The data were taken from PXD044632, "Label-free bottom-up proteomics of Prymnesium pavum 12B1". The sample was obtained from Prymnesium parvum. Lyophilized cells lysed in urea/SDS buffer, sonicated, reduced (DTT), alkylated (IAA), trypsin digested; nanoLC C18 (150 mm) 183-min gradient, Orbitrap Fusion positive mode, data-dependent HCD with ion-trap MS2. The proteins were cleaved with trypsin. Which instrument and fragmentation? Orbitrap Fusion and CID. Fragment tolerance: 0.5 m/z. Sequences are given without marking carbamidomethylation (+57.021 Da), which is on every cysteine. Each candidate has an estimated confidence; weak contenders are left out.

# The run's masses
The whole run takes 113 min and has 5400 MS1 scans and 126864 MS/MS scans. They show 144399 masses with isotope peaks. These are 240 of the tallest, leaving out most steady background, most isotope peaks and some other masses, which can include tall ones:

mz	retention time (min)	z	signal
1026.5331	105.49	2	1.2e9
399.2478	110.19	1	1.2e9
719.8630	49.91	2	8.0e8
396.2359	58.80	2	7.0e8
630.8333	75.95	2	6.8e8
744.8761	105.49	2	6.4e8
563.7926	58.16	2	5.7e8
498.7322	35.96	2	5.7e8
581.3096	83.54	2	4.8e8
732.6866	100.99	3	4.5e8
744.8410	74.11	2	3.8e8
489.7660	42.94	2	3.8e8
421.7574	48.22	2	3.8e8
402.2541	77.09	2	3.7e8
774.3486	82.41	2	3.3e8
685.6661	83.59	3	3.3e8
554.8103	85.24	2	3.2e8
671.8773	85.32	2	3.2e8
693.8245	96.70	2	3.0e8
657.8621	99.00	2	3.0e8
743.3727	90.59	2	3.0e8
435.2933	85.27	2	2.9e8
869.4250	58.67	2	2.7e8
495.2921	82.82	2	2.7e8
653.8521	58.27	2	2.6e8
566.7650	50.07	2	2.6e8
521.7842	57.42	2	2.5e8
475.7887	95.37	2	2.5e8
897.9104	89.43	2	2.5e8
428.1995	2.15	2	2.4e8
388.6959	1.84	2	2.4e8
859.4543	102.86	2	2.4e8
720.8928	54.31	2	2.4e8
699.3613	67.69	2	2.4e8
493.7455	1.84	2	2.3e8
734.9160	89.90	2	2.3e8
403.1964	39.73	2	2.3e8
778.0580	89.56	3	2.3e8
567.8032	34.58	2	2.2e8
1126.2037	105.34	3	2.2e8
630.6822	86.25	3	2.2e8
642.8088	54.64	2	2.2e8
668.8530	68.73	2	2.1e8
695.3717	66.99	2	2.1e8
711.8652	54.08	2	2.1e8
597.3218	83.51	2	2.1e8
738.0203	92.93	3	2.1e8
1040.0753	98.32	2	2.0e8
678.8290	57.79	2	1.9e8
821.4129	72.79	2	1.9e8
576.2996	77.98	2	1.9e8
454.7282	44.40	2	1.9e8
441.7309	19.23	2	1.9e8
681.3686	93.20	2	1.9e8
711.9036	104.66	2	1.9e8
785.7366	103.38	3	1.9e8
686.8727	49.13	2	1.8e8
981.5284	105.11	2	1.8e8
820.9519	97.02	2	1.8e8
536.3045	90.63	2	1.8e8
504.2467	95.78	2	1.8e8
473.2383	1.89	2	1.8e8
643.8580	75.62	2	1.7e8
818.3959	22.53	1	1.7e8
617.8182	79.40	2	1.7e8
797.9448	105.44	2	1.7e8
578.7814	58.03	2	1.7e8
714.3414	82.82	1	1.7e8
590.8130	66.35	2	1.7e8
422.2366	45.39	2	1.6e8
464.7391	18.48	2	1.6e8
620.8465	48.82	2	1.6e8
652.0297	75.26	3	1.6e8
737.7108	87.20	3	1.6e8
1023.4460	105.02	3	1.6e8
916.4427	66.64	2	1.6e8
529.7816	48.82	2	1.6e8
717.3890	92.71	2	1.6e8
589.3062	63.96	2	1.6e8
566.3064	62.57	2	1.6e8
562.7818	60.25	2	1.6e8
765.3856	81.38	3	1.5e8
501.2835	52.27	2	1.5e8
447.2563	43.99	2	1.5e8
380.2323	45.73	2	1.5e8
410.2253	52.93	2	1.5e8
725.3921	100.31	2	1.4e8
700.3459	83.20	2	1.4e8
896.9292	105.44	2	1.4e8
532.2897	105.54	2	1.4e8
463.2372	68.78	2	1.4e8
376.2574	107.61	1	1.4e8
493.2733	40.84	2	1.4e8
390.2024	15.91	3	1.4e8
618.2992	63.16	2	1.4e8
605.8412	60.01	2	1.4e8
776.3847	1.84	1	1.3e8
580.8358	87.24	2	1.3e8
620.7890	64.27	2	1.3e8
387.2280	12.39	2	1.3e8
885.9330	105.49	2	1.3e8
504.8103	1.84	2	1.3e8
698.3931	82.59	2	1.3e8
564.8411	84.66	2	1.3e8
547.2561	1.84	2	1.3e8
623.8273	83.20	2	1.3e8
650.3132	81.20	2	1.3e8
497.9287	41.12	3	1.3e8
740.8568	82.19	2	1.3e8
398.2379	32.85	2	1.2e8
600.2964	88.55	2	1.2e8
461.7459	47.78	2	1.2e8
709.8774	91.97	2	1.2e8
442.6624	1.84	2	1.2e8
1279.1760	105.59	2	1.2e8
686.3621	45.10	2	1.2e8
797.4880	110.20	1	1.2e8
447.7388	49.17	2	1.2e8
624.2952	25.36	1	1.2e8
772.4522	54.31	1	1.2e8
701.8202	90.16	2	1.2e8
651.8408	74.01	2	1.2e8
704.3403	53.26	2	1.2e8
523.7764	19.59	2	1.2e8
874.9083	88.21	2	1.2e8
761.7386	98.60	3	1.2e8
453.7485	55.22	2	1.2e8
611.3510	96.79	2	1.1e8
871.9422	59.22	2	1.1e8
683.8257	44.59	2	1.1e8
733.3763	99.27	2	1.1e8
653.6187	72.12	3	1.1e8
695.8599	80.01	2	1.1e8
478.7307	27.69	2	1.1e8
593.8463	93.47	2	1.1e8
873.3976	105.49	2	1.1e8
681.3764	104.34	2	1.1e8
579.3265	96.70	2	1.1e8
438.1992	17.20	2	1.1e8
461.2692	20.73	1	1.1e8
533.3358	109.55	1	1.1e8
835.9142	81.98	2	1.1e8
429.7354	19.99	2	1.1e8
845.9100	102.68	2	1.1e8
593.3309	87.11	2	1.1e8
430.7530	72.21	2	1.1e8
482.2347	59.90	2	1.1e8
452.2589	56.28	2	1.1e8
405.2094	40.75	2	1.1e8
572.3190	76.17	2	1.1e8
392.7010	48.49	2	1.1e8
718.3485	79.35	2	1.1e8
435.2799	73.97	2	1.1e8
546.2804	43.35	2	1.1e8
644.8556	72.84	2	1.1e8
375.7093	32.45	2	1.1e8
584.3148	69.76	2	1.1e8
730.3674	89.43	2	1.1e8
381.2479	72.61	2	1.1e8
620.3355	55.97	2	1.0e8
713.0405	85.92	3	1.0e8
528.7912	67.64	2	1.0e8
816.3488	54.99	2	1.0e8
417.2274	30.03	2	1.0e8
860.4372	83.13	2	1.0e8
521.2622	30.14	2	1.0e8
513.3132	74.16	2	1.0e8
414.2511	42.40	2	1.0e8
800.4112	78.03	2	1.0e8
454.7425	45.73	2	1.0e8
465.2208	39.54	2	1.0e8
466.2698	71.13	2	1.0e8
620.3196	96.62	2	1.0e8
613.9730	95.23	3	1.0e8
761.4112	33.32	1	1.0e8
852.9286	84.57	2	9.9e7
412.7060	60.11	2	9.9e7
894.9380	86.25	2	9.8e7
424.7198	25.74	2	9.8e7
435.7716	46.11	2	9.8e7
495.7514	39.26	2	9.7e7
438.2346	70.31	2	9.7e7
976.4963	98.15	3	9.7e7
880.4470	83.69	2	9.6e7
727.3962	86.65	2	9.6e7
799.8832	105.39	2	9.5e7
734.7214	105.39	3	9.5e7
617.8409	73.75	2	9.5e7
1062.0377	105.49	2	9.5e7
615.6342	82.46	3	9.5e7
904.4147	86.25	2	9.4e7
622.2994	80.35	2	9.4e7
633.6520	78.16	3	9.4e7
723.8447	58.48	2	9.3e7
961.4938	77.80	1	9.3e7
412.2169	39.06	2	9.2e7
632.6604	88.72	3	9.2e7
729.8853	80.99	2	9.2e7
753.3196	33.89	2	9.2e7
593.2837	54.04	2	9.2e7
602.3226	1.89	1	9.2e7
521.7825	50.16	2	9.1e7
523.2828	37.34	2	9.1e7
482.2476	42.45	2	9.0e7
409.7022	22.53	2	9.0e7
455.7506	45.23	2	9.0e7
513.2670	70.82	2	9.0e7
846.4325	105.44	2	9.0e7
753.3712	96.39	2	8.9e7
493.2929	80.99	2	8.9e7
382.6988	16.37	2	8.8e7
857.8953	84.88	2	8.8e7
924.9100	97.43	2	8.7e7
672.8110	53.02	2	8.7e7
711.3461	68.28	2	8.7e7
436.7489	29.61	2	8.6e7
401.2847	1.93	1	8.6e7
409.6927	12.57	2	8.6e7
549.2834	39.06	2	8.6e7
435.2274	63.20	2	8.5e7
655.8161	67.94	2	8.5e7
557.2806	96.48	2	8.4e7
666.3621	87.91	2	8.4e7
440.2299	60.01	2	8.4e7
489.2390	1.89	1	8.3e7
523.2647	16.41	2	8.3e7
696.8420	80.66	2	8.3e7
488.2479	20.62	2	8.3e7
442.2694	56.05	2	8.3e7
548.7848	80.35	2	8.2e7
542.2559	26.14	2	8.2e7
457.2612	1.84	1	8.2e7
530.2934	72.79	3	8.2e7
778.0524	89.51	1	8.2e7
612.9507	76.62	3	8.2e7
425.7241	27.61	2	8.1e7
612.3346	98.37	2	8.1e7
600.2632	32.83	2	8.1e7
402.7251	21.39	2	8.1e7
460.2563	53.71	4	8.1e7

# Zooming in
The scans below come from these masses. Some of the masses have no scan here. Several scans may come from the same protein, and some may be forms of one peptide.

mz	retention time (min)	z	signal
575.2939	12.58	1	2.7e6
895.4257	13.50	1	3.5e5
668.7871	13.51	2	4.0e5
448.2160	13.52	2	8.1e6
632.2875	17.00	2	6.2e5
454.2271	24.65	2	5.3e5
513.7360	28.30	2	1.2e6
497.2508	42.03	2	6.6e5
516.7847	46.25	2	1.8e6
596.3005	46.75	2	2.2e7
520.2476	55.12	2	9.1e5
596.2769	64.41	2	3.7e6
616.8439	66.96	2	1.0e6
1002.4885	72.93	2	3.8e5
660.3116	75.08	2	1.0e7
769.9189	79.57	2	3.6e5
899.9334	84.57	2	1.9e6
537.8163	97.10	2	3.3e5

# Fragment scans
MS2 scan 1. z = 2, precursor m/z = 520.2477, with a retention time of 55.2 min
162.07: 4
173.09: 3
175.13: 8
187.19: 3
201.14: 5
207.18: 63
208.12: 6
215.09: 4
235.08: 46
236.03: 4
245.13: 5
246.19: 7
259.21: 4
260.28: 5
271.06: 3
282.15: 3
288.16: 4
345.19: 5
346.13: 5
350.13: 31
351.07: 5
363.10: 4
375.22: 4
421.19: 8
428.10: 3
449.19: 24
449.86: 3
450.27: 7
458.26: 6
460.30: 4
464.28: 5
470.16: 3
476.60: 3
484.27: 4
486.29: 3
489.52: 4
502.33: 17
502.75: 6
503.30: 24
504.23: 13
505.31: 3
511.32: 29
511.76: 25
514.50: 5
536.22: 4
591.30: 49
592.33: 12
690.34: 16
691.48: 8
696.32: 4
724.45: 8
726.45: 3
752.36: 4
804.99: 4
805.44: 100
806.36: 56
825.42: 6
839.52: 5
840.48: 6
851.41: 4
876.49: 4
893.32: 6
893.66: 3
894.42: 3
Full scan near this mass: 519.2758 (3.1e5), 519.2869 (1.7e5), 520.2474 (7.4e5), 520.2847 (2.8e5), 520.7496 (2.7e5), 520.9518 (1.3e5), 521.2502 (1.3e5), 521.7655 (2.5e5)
Best hit: SFDVSEEVK (very strong)
Protein: Pyruvate dehydrogenase E1 component subunit beta (AB1Y20_019886, A0AB34JWF9)
What each peak is: [(207.18, "a2"), (235.08, "b2"), (246.19, "y2"), (350.13, "b3"), (351.07, "b3+i"), (375.22, "y3"), (421.19, "a4"), (449.19, "b4"), (486.29, "y4-H2O"), (504.23, "y4"), (505.31, "y4+i"), (511.32, "prec-H2O^2"), (536.22, "b5"), (591.30, "y5"), (592.33, "y5+i"), (690.34, "y6"), (691.48, "y6+i"), (805.44, "y7"), (806.36, "y7+i"), (893.32, "b8")]

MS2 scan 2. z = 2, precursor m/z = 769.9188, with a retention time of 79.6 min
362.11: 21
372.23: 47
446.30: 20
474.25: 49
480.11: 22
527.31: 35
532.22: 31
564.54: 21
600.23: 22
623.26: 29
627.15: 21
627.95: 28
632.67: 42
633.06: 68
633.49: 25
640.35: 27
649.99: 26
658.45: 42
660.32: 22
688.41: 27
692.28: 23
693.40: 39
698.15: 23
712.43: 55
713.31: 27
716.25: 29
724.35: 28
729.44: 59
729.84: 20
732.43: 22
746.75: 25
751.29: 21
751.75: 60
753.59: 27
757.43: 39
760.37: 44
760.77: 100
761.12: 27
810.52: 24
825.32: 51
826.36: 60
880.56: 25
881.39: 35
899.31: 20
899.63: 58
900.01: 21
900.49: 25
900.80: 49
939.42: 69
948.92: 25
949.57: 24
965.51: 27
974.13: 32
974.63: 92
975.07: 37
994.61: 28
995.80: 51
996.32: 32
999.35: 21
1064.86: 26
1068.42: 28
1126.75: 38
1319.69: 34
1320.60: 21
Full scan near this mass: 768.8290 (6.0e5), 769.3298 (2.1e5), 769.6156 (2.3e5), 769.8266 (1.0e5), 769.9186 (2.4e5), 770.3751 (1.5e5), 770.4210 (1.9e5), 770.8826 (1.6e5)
Best hit: AGANVNLGIALANQGR (strong)
Protein: Alpha-1,6-mannosyl-glycoprotein 6-beta-N-acetylglucosaminyltransferase (AB1Y20_018013, A0AB34JMU1)
What each peak is: [(474.25, "y4"), (527.31, "b6"), (640.35, "b7"), (658.45, "y6"), (729.44, "y7"), (760.77, "prec-H2O^2"), (810.52, "b9"), (881.39, "b10"), (899.63, "y9"), (994.61, "b11"), (1126.75, "y11")]

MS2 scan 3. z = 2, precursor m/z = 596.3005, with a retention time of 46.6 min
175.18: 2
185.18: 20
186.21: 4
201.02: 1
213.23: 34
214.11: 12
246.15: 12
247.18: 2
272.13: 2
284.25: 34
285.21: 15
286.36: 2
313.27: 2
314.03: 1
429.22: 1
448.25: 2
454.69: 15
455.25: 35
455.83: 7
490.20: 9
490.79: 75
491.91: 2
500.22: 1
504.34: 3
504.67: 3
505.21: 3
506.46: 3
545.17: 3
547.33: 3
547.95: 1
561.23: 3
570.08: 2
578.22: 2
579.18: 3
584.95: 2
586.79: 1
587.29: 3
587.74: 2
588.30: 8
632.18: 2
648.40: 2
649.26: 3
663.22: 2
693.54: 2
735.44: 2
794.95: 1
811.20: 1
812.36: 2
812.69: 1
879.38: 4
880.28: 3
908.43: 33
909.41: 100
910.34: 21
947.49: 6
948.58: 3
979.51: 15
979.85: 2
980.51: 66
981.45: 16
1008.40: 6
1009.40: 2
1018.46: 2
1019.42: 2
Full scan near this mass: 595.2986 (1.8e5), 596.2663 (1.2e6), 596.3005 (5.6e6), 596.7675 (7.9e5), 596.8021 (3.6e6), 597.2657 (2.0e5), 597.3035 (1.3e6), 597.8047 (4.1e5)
Best hit: VIAPYSAEDAR (very strong)
Protein: Pyruvate dehydrogenase E1 component subunit beta (AB1Y20_019886, A0AB34JWF9)
What each peak is: [(175.18, "y1"), (185.18, "a2"), (213.23, "b2"), (246.15, "y2"), (284.25, "b3"), (454.69, "y8^2"), (490.20, "y4"), (561.23, "y5"), (587.29, "prec-H2O^2"), (908.43, "y8"), (979.51, "y9")]

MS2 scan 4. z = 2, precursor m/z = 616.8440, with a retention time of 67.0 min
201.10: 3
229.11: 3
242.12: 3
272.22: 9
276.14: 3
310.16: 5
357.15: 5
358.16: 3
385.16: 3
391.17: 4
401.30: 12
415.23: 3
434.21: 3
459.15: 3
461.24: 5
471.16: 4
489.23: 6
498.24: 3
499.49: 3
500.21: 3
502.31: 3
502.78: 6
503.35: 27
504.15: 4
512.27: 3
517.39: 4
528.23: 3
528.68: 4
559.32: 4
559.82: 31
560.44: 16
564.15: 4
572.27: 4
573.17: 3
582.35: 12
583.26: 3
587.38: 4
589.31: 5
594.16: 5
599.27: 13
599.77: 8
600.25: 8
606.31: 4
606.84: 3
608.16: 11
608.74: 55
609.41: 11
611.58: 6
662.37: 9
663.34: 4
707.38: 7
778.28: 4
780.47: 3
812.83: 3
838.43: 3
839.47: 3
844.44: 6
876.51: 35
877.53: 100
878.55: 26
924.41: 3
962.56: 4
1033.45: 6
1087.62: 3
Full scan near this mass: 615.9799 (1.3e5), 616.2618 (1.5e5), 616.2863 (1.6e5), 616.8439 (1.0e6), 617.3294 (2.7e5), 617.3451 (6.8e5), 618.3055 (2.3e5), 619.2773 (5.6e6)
Best hit: none found

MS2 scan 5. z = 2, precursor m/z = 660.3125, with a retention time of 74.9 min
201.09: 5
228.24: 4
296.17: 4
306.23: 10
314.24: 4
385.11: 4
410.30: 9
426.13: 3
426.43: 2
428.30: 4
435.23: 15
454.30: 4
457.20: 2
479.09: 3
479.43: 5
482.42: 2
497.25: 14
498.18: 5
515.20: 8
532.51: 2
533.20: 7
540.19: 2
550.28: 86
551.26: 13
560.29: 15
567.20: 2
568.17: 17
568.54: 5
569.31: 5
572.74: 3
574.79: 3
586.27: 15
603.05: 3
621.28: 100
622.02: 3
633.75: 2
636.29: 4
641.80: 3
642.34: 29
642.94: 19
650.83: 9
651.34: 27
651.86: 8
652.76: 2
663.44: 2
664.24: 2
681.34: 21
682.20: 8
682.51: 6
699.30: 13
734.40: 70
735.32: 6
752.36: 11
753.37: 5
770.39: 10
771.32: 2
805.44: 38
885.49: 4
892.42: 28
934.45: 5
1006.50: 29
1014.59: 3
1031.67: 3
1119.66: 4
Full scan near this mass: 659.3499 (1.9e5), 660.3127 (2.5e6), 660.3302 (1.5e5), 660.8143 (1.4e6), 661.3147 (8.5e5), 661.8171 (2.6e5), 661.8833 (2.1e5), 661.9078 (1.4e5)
Best hit: EALNSALADEMR (very strong)
Protein: Pyruvate dehydrogenase E1 component subunit beta (AB1Y20_019886, A0AB34JWF9)
What each peak is: [(201.09, "b2"), (296.17, "b3-H2O"), (306.23, "y2"), (314.24, "b3"), (410.30, "b4-H2O"), (428.30, "b4"), (435.23, "y3"), (497.25, "b5-H2O"), (515.20, "b5"), (533.20, "y4-NH3"), (550.28, "y4"), (551.26, "y4+i"), (560.29, "y10^2"), (586.27, "b6"), (621.28, "y5"), (651.34, "prec-H2O^2"), (681.34, "b7-H2O"), (682.20, "b7-H2O+i"), (699.30, "b7"), (734.40, "y6"), (735.32, "y6+i"), (752.36, "b8-H2O"), (770.39, "b8"), (771.32, "b8+i"), (805.44, "y7"), (885.49, "b9"), (892.42, "y8"), (1006.50, "y9"), (1014.59, "b10"), (1119.66, "y10")]

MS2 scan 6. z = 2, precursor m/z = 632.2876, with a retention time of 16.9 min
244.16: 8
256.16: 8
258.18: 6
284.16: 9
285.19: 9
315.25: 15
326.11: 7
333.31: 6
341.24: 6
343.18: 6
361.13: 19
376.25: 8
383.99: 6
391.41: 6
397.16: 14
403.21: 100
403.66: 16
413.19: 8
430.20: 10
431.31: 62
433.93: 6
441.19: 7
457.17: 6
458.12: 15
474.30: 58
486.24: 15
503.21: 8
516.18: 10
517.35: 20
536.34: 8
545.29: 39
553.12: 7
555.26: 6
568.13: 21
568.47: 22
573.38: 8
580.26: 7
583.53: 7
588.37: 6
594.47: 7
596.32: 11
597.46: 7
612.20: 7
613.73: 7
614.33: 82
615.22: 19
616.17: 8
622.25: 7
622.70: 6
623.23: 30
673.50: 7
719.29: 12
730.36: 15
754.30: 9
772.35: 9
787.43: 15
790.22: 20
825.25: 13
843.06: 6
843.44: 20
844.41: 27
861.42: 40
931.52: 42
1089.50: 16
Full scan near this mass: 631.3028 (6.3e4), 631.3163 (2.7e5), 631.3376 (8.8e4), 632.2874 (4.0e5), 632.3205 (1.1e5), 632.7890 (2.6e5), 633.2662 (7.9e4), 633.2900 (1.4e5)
Best hit: SSSASGGGGAAAPMR (very strong)
Protein: Uncharacterized protein (AB1Y20_004425, A0AB34IWH0)
What each peak is: [(244.16, "b3-H2O"), (315.25, "b4-H2O"), (403.21, "y3"), (474.30, "y4"), (516.18, "b7-H2O"), (545.29, "y5"), (623.23, "prec-H2O^2"), (673.50, "y7"), (719.29, "b10"), (730.36, "y8"), (772.35, "b11-H2O"), (787.43, "y9"), (790.22, "b11"), (843.44, "b12-H2O"), (844.41, "y10"), (861.42, "b12"), (931.52, "y11"), (1089.50, "y13 or b14")]

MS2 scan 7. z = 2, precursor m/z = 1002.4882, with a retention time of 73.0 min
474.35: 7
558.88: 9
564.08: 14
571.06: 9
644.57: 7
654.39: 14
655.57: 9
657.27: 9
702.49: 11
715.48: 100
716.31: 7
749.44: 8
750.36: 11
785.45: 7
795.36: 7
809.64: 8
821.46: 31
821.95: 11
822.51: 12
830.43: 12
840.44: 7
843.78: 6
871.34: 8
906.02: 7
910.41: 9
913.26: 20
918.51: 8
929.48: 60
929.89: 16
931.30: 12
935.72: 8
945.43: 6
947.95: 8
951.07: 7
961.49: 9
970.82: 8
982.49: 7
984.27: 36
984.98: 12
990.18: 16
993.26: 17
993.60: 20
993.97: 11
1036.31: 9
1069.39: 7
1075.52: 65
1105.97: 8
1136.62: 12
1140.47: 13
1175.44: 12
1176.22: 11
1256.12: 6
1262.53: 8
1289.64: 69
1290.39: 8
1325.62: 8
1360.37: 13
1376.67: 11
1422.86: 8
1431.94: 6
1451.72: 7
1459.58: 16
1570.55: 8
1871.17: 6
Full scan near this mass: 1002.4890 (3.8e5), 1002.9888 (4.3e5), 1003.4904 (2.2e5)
Best hit: unknown

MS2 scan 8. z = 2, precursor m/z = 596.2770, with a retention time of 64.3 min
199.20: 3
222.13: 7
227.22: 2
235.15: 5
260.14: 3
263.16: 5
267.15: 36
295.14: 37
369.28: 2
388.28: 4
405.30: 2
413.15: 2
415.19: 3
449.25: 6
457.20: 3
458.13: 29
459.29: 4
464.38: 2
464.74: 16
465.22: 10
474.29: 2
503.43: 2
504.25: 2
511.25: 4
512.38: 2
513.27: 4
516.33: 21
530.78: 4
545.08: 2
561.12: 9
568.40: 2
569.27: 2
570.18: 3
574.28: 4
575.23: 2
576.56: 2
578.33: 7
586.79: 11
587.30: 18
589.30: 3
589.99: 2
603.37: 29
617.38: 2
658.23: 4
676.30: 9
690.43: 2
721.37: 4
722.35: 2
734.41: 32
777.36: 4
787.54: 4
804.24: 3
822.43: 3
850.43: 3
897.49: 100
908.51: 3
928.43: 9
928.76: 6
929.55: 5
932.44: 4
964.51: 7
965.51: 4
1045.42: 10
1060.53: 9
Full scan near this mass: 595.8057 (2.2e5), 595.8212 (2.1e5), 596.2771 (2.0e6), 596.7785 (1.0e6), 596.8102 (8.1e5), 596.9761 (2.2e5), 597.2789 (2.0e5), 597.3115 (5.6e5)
Best hit: MYYMSGAQIK (very strong)
Protein: Pyruvate dehydrogenase E1 component subunit beta (AB1Y20_019886, A0AB34JWF9)
What each peak is: [(260.14, "y2"), (267.15, "a2"), (295.14, "b2"), (388.28, "y3"), (449.25, "y8^2"), (458.13, "b3"), (459.29, "y4"), (516.33, "y5"), (530.78, "y9^2"), (561.12, "a4"), (587.30, "prec-H2O^2"), (589.30, "b4"), (603.37, "y6"), (658.23, "b5-H2O"), (676.30, "b5"), (734.41, "y7"), (804.24, "b7"), (897.49, "y8"), (932.44, "b8"), (1045.42, "b9"), (1060.53, "y9")]

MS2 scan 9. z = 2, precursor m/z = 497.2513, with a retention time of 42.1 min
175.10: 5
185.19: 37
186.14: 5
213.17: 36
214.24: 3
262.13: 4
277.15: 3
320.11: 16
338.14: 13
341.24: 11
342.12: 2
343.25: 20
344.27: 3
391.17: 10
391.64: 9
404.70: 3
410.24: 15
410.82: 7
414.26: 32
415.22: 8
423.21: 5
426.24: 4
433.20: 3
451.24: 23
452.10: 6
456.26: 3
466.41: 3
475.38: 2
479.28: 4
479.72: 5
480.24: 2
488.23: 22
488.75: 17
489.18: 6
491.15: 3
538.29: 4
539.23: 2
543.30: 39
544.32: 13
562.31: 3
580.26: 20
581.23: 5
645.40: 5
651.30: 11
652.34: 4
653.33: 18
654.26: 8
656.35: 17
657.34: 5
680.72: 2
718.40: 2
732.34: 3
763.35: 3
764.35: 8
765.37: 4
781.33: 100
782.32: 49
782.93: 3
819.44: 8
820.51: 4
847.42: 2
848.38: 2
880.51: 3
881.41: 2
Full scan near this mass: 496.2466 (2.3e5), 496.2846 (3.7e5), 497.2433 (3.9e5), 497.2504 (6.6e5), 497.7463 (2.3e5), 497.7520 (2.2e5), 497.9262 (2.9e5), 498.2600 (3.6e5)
Best hit: SSYLEAPAR (very strong)
Protein: Uncharacterized protein (AB1Y20_004425, A0AB34IWH0)
What each peak is: [(320.11, "b3-H2O"), (338.14, "b3"), (343.25, "y3"), (410.24, "y7^2"), (414.26, "y4"), (415.22, "y4+i"), (423.21, "a4"), (433.20, "b4-H2O"), (451.24, "b4"), (452.10, "b4+i"), (488.23, "prec-H2O^2"), (543.30, "y5"), (544.32, "y5+i"), (562.31, "b5-H2O"), (580.26, "b5"), (581.23, "b5+i"), (651.30, "b6"), (652.34, "b6+i"), (656.35, "y6"), (657.34, "y6+i"), (819.44, "y7 or b8")]

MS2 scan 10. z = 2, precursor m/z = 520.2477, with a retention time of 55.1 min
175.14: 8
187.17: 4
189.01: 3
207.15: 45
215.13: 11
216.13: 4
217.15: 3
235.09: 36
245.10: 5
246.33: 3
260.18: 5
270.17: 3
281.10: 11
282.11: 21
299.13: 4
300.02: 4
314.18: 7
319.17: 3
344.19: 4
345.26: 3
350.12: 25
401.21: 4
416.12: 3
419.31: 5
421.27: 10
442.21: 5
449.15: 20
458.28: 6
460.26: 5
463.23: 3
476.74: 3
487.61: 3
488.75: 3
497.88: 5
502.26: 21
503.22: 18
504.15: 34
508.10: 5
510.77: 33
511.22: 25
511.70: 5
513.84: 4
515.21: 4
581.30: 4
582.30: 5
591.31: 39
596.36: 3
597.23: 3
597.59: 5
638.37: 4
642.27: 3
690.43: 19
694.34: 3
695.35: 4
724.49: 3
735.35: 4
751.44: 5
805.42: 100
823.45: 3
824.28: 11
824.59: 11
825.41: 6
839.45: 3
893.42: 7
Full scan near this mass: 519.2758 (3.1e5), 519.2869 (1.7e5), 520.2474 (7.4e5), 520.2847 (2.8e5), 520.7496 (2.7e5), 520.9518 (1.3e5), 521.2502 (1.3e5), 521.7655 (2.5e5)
The same precursor as scan 1 and at about the same time. The peaks in common include that scan's b2, b3, b4, b8, y4, y5, y6 and y7.
Best hit: SFDVSEEVK (very strong)
Protein: Pyruvate dehydrogenase E1 component subunit beta (AB1Y20_019886, A0AB34JWF9)
What each peak is: [(207.15, "a2"), (235.09, "b2"), (350.12, "b3"), (421.27, "a4"), (449.15, "b4"), (476.74, "y8^2"), (504.15, "y4"), (510.77, "prec-H2O^2"), (591.31, "y5"), (690.43, "y6"), (805.42, "y7"), (893.42, "b8")]

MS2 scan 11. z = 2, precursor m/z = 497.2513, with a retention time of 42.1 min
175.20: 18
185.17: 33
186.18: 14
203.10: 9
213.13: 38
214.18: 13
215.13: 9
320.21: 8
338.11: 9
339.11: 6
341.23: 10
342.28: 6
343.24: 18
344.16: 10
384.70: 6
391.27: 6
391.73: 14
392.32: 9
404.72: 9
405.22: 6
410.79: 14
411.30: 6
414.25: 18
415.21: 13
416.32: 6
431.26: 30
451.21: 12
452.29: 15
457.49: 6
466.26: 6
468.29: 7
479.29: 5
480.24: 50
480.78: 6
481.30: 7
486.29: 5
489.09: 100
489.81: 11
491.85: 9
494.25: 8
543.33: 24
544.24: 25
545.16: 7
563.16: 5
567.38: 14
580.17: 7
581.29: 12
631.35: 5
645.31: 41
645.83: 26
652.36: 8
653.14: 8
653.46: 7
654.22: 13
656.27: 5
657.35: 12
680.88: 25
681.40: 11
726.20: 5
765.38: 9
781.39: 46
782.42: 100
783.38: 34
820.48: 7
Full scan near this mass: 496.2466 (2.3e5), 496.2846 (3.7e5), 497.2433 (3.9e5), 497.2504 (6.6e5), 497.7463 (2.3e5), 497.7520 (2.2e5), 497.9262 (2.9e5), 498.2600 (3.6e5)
Same precursor as scan 9 and at about the same time. Recurring here: scan 9's b3, b4, b5, y3, y4 and y5.
Best hit: SSYLEAPAR (very strong)
Protein: Uncharacterized protein (AB1Y20_004425, A0AB34IWH0)
What each peak is: [(175.20, "y1 or b2"), (320.21, "b3-H2O"), (338.11, "b3"), (343.24, "y3"), (414.25, "y4"), (451.21, "b4"), (489.09, "prec-NH3^2"), (543.33, "y5"), (580.17, "b5")]

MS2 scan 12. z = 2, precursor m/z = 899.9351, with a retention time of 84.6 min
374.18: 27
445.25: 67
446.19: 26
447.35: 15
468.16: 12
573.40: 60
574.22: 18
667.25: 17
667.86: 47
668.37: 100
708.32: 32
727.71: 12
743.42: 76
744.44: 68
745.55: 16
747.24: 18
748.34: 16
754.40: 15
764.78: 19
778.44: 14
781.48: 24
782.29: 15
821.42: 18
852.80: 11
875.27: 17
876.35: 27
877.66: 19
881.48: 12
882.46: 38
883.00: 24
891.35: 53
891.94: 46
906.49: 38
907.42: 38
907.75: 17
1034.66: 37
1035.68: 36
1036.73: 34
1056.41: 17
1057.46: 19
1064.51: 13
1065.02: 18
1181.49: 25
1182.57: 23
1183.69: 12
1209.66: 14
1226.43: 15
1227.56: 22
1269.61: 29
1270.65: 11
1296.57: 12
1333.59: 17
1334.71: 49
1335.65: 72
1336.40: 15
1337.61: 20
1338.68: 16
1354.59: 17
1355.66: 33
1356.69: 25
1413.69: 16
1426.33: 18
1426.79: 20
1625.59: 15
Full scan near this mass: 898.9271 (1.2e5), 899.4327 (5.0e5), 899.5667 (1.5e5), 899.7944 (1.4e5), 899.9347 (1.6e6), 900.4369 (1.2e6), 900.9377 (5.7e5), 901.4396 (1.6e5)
Best hit: SALDGSSFQYGLQAAQR (very strong)
Protein: Alpha-1,6-mannosyl-glycoprotein 6-beta-N-acetylglucosaminyltransferase (AB1Y20_018013, A0AB34JMU1)
What each peak is: [(374.18, "y3"), (445.25, "y4"), (446.19, "y4+i"), (573.40, "y5"), (574.22, "y5+i"), (668.37, "y6-H2O"), (743.42, "y7"), (747.24, "b8-H2O"), (876.35, "b9-NH3"), (891.35, "prec-H2O^2"), (906.49, "y8"), (1034.66, "y9"), (1056.41, "b10"), (1181.49, "y10"), (1182.57, "y10+i"), (1226.43, "b12"), (1337.61, "b13-NH3"), (1354.59, "b13"), (1355.66, "y12"), (1356.69, "y12+i")]

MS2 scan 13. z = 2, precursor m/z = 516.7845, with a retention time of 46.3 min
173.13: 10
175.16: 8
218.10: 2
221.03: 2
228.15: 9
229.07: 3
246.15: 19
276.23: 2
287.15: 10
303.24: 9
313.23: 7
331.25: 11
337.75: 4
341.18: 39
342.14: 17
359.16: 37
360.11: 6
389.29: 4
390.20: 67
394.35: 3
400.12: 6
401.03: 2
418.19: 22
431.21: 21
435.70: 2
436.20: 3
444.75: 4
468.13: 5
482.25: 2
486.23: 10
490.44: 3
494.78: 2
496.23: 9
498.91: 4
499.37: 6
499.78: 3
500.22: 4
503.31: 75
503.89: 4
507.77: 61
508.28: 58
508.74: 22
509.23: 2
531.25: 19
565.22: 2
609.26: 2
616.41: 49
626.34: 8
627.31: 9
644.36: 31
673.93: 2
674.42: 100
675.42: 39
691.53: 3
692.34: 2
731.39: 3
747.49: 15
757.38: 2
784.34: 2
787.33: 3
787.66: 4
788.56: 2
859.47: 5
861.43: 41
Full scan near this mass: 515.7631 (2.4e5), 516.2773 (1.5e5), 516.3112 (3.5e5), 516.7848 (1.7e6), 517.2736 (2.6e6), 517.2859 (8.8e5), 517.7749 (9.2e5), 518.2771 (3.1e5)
Best hit: SGTLPSTLTR (very strong)
Protein: Dolichol kinase (AB1Y20_017457, A0AB34JLP3)
What each peak is: [(175.16, "y1"), (218.10, "a3"), (228.15, "b3-H2O"), (246.15, "b3"), (276.23, "y2"), (331.25, "a4"), (341.18, "b4-H2O"), (359.16, "b4"), (360.11, "b4+i"), (389.29, "y3"), (490.44, "y4"), (507.77, "prec-H2O^2"), (626.34, "b7-H2O"), (644.36, "b7"), (674.42, "y6"), (675.42, "y6+i"), (757.38, "b8")]

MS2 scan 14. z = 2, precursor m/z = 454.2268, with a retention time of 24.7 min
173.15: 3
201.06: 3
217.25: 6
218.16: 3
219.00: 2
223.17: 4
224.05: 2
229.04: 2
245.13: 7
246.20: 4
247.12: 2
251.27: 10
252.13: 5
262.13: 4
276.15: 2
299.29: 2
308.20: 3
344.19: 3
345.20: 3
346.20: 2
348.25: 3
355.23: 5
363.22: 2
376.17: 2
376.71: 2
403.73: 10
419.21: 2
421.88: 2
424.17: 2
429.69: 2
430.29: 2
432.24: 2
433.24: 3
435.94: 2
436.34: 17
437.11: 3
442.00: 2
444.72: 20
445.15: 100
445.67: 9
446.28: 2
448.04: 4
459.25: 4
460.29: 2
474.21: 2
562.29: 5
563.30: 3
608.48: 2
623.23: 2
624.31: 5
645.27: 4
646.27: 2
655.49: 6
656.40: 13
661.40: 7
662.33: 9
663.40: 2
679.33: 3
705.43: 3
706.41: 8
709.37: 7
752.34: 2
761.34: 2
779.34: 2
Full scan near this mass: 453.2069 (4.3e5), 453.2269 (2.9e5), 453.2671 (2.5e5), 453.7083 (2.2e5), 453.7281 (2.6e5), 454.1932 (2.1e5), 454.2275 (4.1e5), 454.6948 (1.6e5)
Best hit: TPFSEQAK (very strong)
Protein: Protein phosphatase (AB1Y20_018295, A0AB34JMZ2)
What each peak is: [(201.06, "y2-NH3"), (403.73, "y7^2"), (433.24, "b4"), (445.15, "prec-H2O^2"), (662.33, "a6"), (709.37, "y6")]

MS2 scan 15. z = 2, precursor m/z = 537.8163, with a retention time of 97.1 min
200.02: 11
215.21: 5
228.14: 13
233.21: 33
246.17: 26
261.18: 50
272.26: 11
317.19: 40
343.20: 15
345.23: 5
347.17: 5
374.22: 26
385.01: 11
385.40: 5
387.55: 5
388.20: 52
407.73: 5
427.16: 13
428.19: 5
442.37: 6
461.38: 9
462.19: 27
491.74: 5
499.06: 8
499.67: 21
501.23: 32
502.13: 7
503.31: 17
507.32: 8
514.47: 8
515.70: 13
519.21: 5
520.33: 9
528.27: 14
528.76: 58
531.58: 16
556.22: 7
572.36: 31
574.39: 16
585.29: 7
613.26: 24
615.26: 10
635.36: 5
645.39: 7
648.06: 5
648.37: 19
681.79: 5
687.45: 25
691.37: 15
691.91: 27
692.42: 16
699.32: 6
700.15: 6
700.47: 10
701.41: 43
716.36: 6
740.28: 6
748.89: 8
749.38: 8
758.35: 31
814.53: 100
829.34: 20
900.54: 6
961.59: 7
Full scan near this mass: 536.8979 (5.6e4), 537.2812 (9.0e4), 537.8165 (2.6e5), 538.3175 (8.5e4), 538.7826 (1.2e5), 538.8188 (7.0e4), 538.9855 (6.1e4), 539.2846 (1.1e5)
Best hit: LFLEALAAAR (very strong)
Protein: Alpha-1,6-mannosyl-glycoprotein 6-beta-N-acetylglucosaminyltransferase (AB1Y20_018013, A0AB34JMU1)
What each peak is: [(228.14, "y2-H2O"), (233.21, "a2"), (246.17, "y2"), (261.18, "b2"), (317.19, "y3"), (374.22, "b3"), (388.20, "y4"), (407.73, "y8^2"), (501.23, "y5"), (502.13, "y5+i"), (503.31, "b4"), (528.76, "prec-H2O^2"), (572.36, "y6"), (574.39, "b5"), (687.45, "b6"), (701.41, "y7"), (758.35, "b7"), (814.53, "y8"), (900.54, "b9"), (961.59, "y9")]

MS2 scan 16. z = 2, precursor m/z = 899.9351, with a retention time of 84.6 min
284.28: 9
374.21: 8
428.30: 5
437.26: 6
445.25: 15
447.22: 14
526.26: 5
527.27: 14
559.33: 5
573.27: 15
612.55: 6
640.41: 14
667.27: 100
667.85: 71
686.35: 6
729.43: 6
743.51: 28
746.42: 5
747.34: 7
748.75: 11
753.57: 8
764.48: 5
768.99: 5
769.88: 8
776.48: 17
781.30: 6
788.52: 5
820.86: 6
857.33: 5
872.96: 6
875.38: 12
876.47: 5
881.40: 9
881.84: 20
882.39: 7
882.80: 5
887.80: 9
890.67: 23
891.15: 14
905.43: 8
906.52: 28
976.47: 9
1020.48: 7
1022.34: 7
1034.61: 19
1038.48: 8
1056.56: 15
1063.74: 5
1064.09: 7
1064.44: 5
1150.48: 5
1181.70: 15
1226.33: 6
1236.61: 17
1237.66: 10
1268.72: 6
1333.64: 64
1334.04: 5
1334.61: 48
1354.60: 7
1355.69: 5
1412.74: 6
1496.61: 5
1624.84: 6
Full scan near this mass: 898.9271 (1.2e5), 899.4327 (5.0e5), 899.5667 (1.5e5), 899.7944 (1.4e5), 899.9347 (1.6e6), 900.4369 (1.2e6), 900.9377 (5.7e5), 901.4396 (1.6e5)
Same precursor as scan 12 and at about the same time. Shared peaks include that scan's b13, y3, y4, y5, y7, y8, y9 and y10.
Best hit: SALDGSSFQYGLQAAQR (very strong)
Protein: Alpha-1,6-mannosyl-glycoprotein 6-beta-N-acetylglucosaminyltransferase (AB1Y20_018013, A0AB34JMU1)
What each peak is: [(374.21, "y3"), (428.30, "y4-NH3"), (445.25, "y4"), (573.27, "y5"), (686.35, "y6"), (743.51, "y7"), (747.34, "b8-H2O"), (764.48, "y14^2"), (875.38, "b9-H2O"), (891.15, "prec-H2O^2"), (906.52, "y8"), (1034.61, "y9"), (1038.48, "b10-H2O"), (1056.56, "b10"), (1181.70, "y10"), (1268.72, "y11"), (1354.60, "b13"), (1412.74, "y13"), (1624.84, "b16")]

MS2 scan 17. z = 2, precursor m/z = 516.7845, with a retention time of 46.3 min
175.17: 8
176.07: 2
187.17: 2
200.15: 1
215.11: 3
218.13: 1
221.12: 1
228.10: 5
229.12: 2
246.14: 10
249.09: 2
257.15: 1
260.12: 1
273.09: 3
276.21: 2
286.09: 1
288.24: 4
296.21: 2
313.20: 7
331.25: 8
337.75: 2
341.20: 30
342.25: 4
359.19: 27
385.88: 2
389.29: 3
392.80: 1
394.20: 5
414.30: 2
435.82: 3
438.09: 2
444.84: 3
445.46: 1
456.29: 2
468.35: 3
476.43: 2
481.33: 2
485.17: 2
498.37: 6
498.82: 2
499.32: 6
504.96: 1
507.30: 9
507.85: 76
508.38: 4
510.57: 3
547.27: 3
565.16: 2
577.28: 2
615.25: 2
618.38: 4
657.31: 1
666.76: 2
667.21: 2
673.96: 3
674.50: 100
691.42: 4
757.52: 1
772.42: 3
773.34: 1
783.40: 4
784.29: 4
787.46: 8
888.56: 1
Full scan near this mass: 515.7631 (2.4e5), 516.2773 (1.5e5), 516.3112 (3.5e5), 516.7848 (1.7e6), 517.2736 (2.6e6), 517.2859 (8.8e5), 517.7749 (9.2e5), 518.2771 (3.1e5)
Same precursor as scan 13 and at about the same time. Recurring here: scan 13's b3, b4, y1, y2, y3 and y6.
Best hit: SGTLPSTLTR (very strong)
Protein: Dolichol kinase (AB1Y20_017457, A0AB34JLP3)
What each peak is: [(175.17, "y1"), (228.10, "b3-H2O"), (246.14, "b3"), (276.21, "y2"), (331.25, "a4"), (341.20, "b4-H2O"), (359.19, "b4"), (389.29, "y3"), (444.84, "y8^2"), (456.29, "b5"), (507.85, "prec-H2O^2"), (674.50, "y6"), (787.46, "y7")]

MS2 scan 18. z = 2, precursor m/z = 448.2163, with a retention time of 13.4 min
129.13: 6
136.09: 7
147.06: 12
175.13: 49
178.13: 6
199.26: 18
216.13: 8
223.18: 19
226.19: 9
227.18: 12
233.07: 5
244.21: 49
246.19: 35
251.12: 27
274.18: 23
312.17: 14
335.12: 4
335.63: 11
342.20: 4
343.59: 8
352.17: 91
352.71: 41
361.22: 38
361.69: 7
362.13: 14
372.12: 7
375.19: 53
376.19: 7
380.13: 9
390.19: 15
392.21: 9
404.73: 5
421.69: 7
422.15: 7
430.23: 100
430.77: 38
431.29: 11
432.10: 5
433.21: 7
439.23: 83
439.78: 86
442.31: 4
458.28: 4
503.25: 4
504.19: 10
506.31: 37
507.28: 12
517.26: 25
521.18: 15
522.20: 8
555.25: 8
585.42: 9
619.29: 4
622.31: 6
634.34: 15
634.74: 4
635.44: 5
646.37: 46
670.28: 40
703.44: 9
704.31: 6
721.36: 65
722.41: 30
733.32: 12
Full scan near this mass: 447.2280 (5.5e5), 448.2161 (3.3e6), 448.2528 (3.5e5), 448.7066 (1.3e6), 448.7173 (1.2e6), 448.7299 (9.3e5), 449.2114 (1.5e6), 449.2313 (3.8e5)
Best hit: SSSQMTVR (very strong)
Protein: Pyruvate dehydrogenase E1 component subunit beta (AB1Y20_019886, A0AB34JWF9)
What each peak is: [(147.06, "a2"), (175.13, "y1"), (274.18, "y2"), (361.22, "y6^2"), (372.12, "b4-H2O"), (375.19, "y3"), (376.19, "y3+i"), (390.19, "b4"), (404.73, "y7^2"), (439.23, "prec-H2O^2"), (503.25, "b5-H2O"), (504.19, "b5-NH3"), (506.31, "y4"), (507.28, "y4+i"), (521.18, "b5"), (622.31, "b6"), (634.34, "y5"), (721.36, "y6"), (722.41, "y6+i")]

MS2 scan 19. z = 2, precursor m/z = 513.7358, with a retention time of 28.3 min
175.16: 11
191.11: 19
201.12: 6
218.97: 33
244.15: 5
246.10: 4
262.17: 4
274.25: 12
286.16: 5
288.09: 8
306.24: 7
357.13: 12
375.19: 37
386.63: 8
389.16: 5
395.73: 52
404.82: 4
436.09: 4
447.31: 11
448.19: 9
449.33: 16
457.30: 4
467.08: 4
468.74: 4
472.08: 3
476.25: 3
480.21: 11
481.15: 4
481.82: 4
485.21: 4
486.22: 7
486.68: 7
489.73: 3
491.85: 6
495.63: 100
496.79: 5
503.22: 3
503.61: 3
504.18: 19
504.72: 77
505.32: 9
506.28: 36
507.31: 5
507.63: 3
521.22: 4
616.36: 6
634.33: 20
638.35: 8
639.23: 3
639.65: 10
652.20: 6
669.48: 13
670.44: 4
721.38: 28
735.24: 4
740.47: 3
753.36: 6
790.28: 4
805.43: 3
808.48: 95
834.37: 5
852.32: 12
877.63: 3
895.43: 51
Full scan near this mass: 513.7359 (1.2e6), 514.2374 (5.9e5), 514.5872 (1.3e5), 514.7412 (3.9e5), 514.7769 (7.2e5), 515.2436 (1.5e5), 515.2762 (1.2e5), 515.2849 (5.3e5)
Against scan 18, the neutral mass is about 131.04 Da heavier. Recurring here: scan 18's y1, y2, y3, y4, y5 and y6. Shifted by that mass: that scan's b4 to 521.22 (b5 here), b5 to 652.20 (b6 here), b6 to 753.36 (b7 here).
Best hit: MSSSQMTVR (very strong)
Protein: Pyruvate dehydrogenase E1 component subunit beta (AB1Y20_019886, A0AB34JWF9)
What each peak is: [(175.16, "y1"), (191.11, "a2"), (201.12, "b2-H2O"), (218.97, "b2"), (274.25, "y2"), (288.09, "b3-H2O"), (306.24, "b3"), (375.19, "y3"), (395.73, "y7-H2O^2"), (503.22, "b5-H2O"), (504.18, "b5-NH3"), (504.72, "prec-H2O^2"), (506.28, "y4"), (507.31, "y4+i"), (521.22, "b5"), (616.36, "y5-H2O"), (634.33, "y5"), (652.20, "b6"), (721.38, "y6"), (735.24, "b7-H2O"), (753.36, "b7"), (808.48, "y7"), (834.37, "b8-H2O"), (852.32, "b8"), (895.43, "y8")]

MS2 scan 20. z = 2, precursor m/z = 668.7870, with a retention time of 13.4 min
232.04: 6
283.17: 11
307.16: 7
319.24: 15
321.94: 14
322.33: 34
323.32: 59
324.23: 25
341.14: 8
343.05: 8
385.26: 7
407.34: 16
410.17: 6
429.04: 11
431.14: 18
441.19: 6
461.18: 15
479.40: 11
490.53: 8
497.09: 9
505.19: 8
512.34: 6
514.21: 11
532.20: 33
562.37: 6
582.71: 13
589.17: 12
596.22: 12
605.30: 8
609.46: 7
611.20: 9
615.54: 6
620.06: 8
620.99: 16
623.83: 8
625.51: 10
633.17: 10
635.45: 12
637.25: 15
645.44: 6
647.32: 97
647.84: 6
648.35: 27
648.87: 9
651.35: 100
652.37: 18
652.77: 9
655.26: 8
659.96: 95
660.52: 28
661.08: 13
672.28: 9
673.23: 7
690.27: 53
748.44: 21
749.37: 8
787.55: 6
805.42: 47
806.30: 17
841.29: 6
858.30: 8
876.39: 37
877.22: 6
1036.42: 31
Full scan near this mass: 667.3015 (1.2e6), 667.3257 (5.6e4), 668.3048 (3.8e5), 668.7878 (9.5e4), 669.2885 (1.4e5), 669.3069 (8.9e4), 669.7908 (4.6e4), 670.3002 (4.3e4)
Best hit: ATQCAGTPACSGR (very strong)
Protein: EGF-like domain-containing protein (AB1Y20_015104, A0AB34JZT0)
What each peak is: [(232.04, "y2"), (283.17, "b3-H2O"), (319.24, "y3"), (461.18, "b4"), (514.21, "b5-H2O"), (532.20, "b5"), (582.71, "y11^2"), (589.17, "b6"), (647.32, "y6"), (659.96, "prec-H2O^2"), (672.28, "b7-H2O"), (690.27, "b7"), (748.44, "y7"), (749.37, "y7+i"), (805.42, "y8"), (806.30, "y8+i"), (841.29, "b9-NH3"), (876.39, "y9"), (877.22, "y9+i"), (1036.42, "y10")]

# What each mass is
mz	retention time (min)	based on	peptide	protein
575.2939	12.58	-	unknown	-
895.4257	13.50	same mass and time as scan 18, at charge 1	SSSQMTVR	Pyruvate dehydrogenase E1 component subunit beta (A0AB34JWF9)
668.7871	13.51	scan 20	ATQCAGTPACSGR	EGF-like domain-containing protein (A0AB34JZT0)
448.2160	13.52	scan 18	SSSQMTVR	Pyruvate dehydrogenase E1 component subunit beta (A0AB34JWF9)
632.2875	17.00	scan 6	SSSASGGGGAAAPMR	Uncharacterized protein (A0AB34IWH0)
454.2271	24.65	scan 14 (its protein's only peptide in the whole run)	TPFSEQAK	Protein phosphatase (A0AB34JMZ2) (rests on one peptide)
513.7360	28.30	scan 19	MSSSQMTVR	Pyruvate dehydrogenase E1 component subunit beta (A0AB34JWF9)
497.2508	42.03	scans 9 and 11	SSYLEAPAR	Uncharacterized protein (A0AB34IWH0)
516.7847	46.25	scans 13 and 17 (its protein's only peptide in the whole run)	SGTLPSTLTR	Dolichol kinase (A0AB34JLP3) (rests on one peptide)
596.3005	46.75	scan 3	VIAPYSAEDAR	Pyruvate dehydrogenase E1 component subunit beta (A0AB34JWF9)
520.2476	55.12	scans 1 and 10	SFDVSEEVK	Pyruvate dehydrogenase E1 component subunit beta (A0AB34JWF9)
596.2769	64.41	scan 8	MYYMSGAQIK	Pyruvate dehydrogenase E1 component subunit beta (A0AB34JWF9)
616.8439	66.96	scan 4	unknown	-
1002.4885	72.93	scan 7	unknown	-
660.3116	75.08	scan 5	EALNSALADEMR	Pyruvate dehydrogenase E1 component subunit beta (A0AB34JWF9)
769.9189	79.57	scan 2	AGANVNLGIALANQGR	Alpha-1,6-mannosyl-glycoprotein 6-beta-N-acetylglucosaminyltransferase (A0AB34JMU1)
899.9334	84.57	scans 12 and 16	SALDGSSFQYGLQAAQR	Alpha-1,6-mannosyl-glycoprotein 6-beta-N-acetylglucosaminyltransferase (A0AB34JMU1)
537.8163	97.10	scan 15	LFLEALAAAR	Alpha-1,6-mannosyl-glycoprotein 6-beta-N-acetylglucosaminyltransferase (A0AB34JMU1)

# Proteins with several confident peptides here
- Scans 1, 3, 5, 8, 10, 18 and 19: 6 peptides of Pyruvate dehydrogenase E1 component subunit beta (AB1Y20_019886, A0AB34JWF9). These scans cover residues 24-44, 126-135, 170-180 and 205-213 of its 357 residues.
- Scans 2, 12, 15 and 16: 3 peptides of Alpha-1,6-mannosyl-glycoprotein 6-beta-N-acetylglucosaminyltransferase (AB1Y20_018013, A0AB34JMU1). These scans cover residues 311-320, 450-465 and 475-491 of its 620 residues.
- Scans 6, 9 and 11: 2 peptides of Uncharacterized protein (AB1Y20_004425, A0AB34IWH0). These scans cover residues 94-108 and 234-242 of its 317 residues.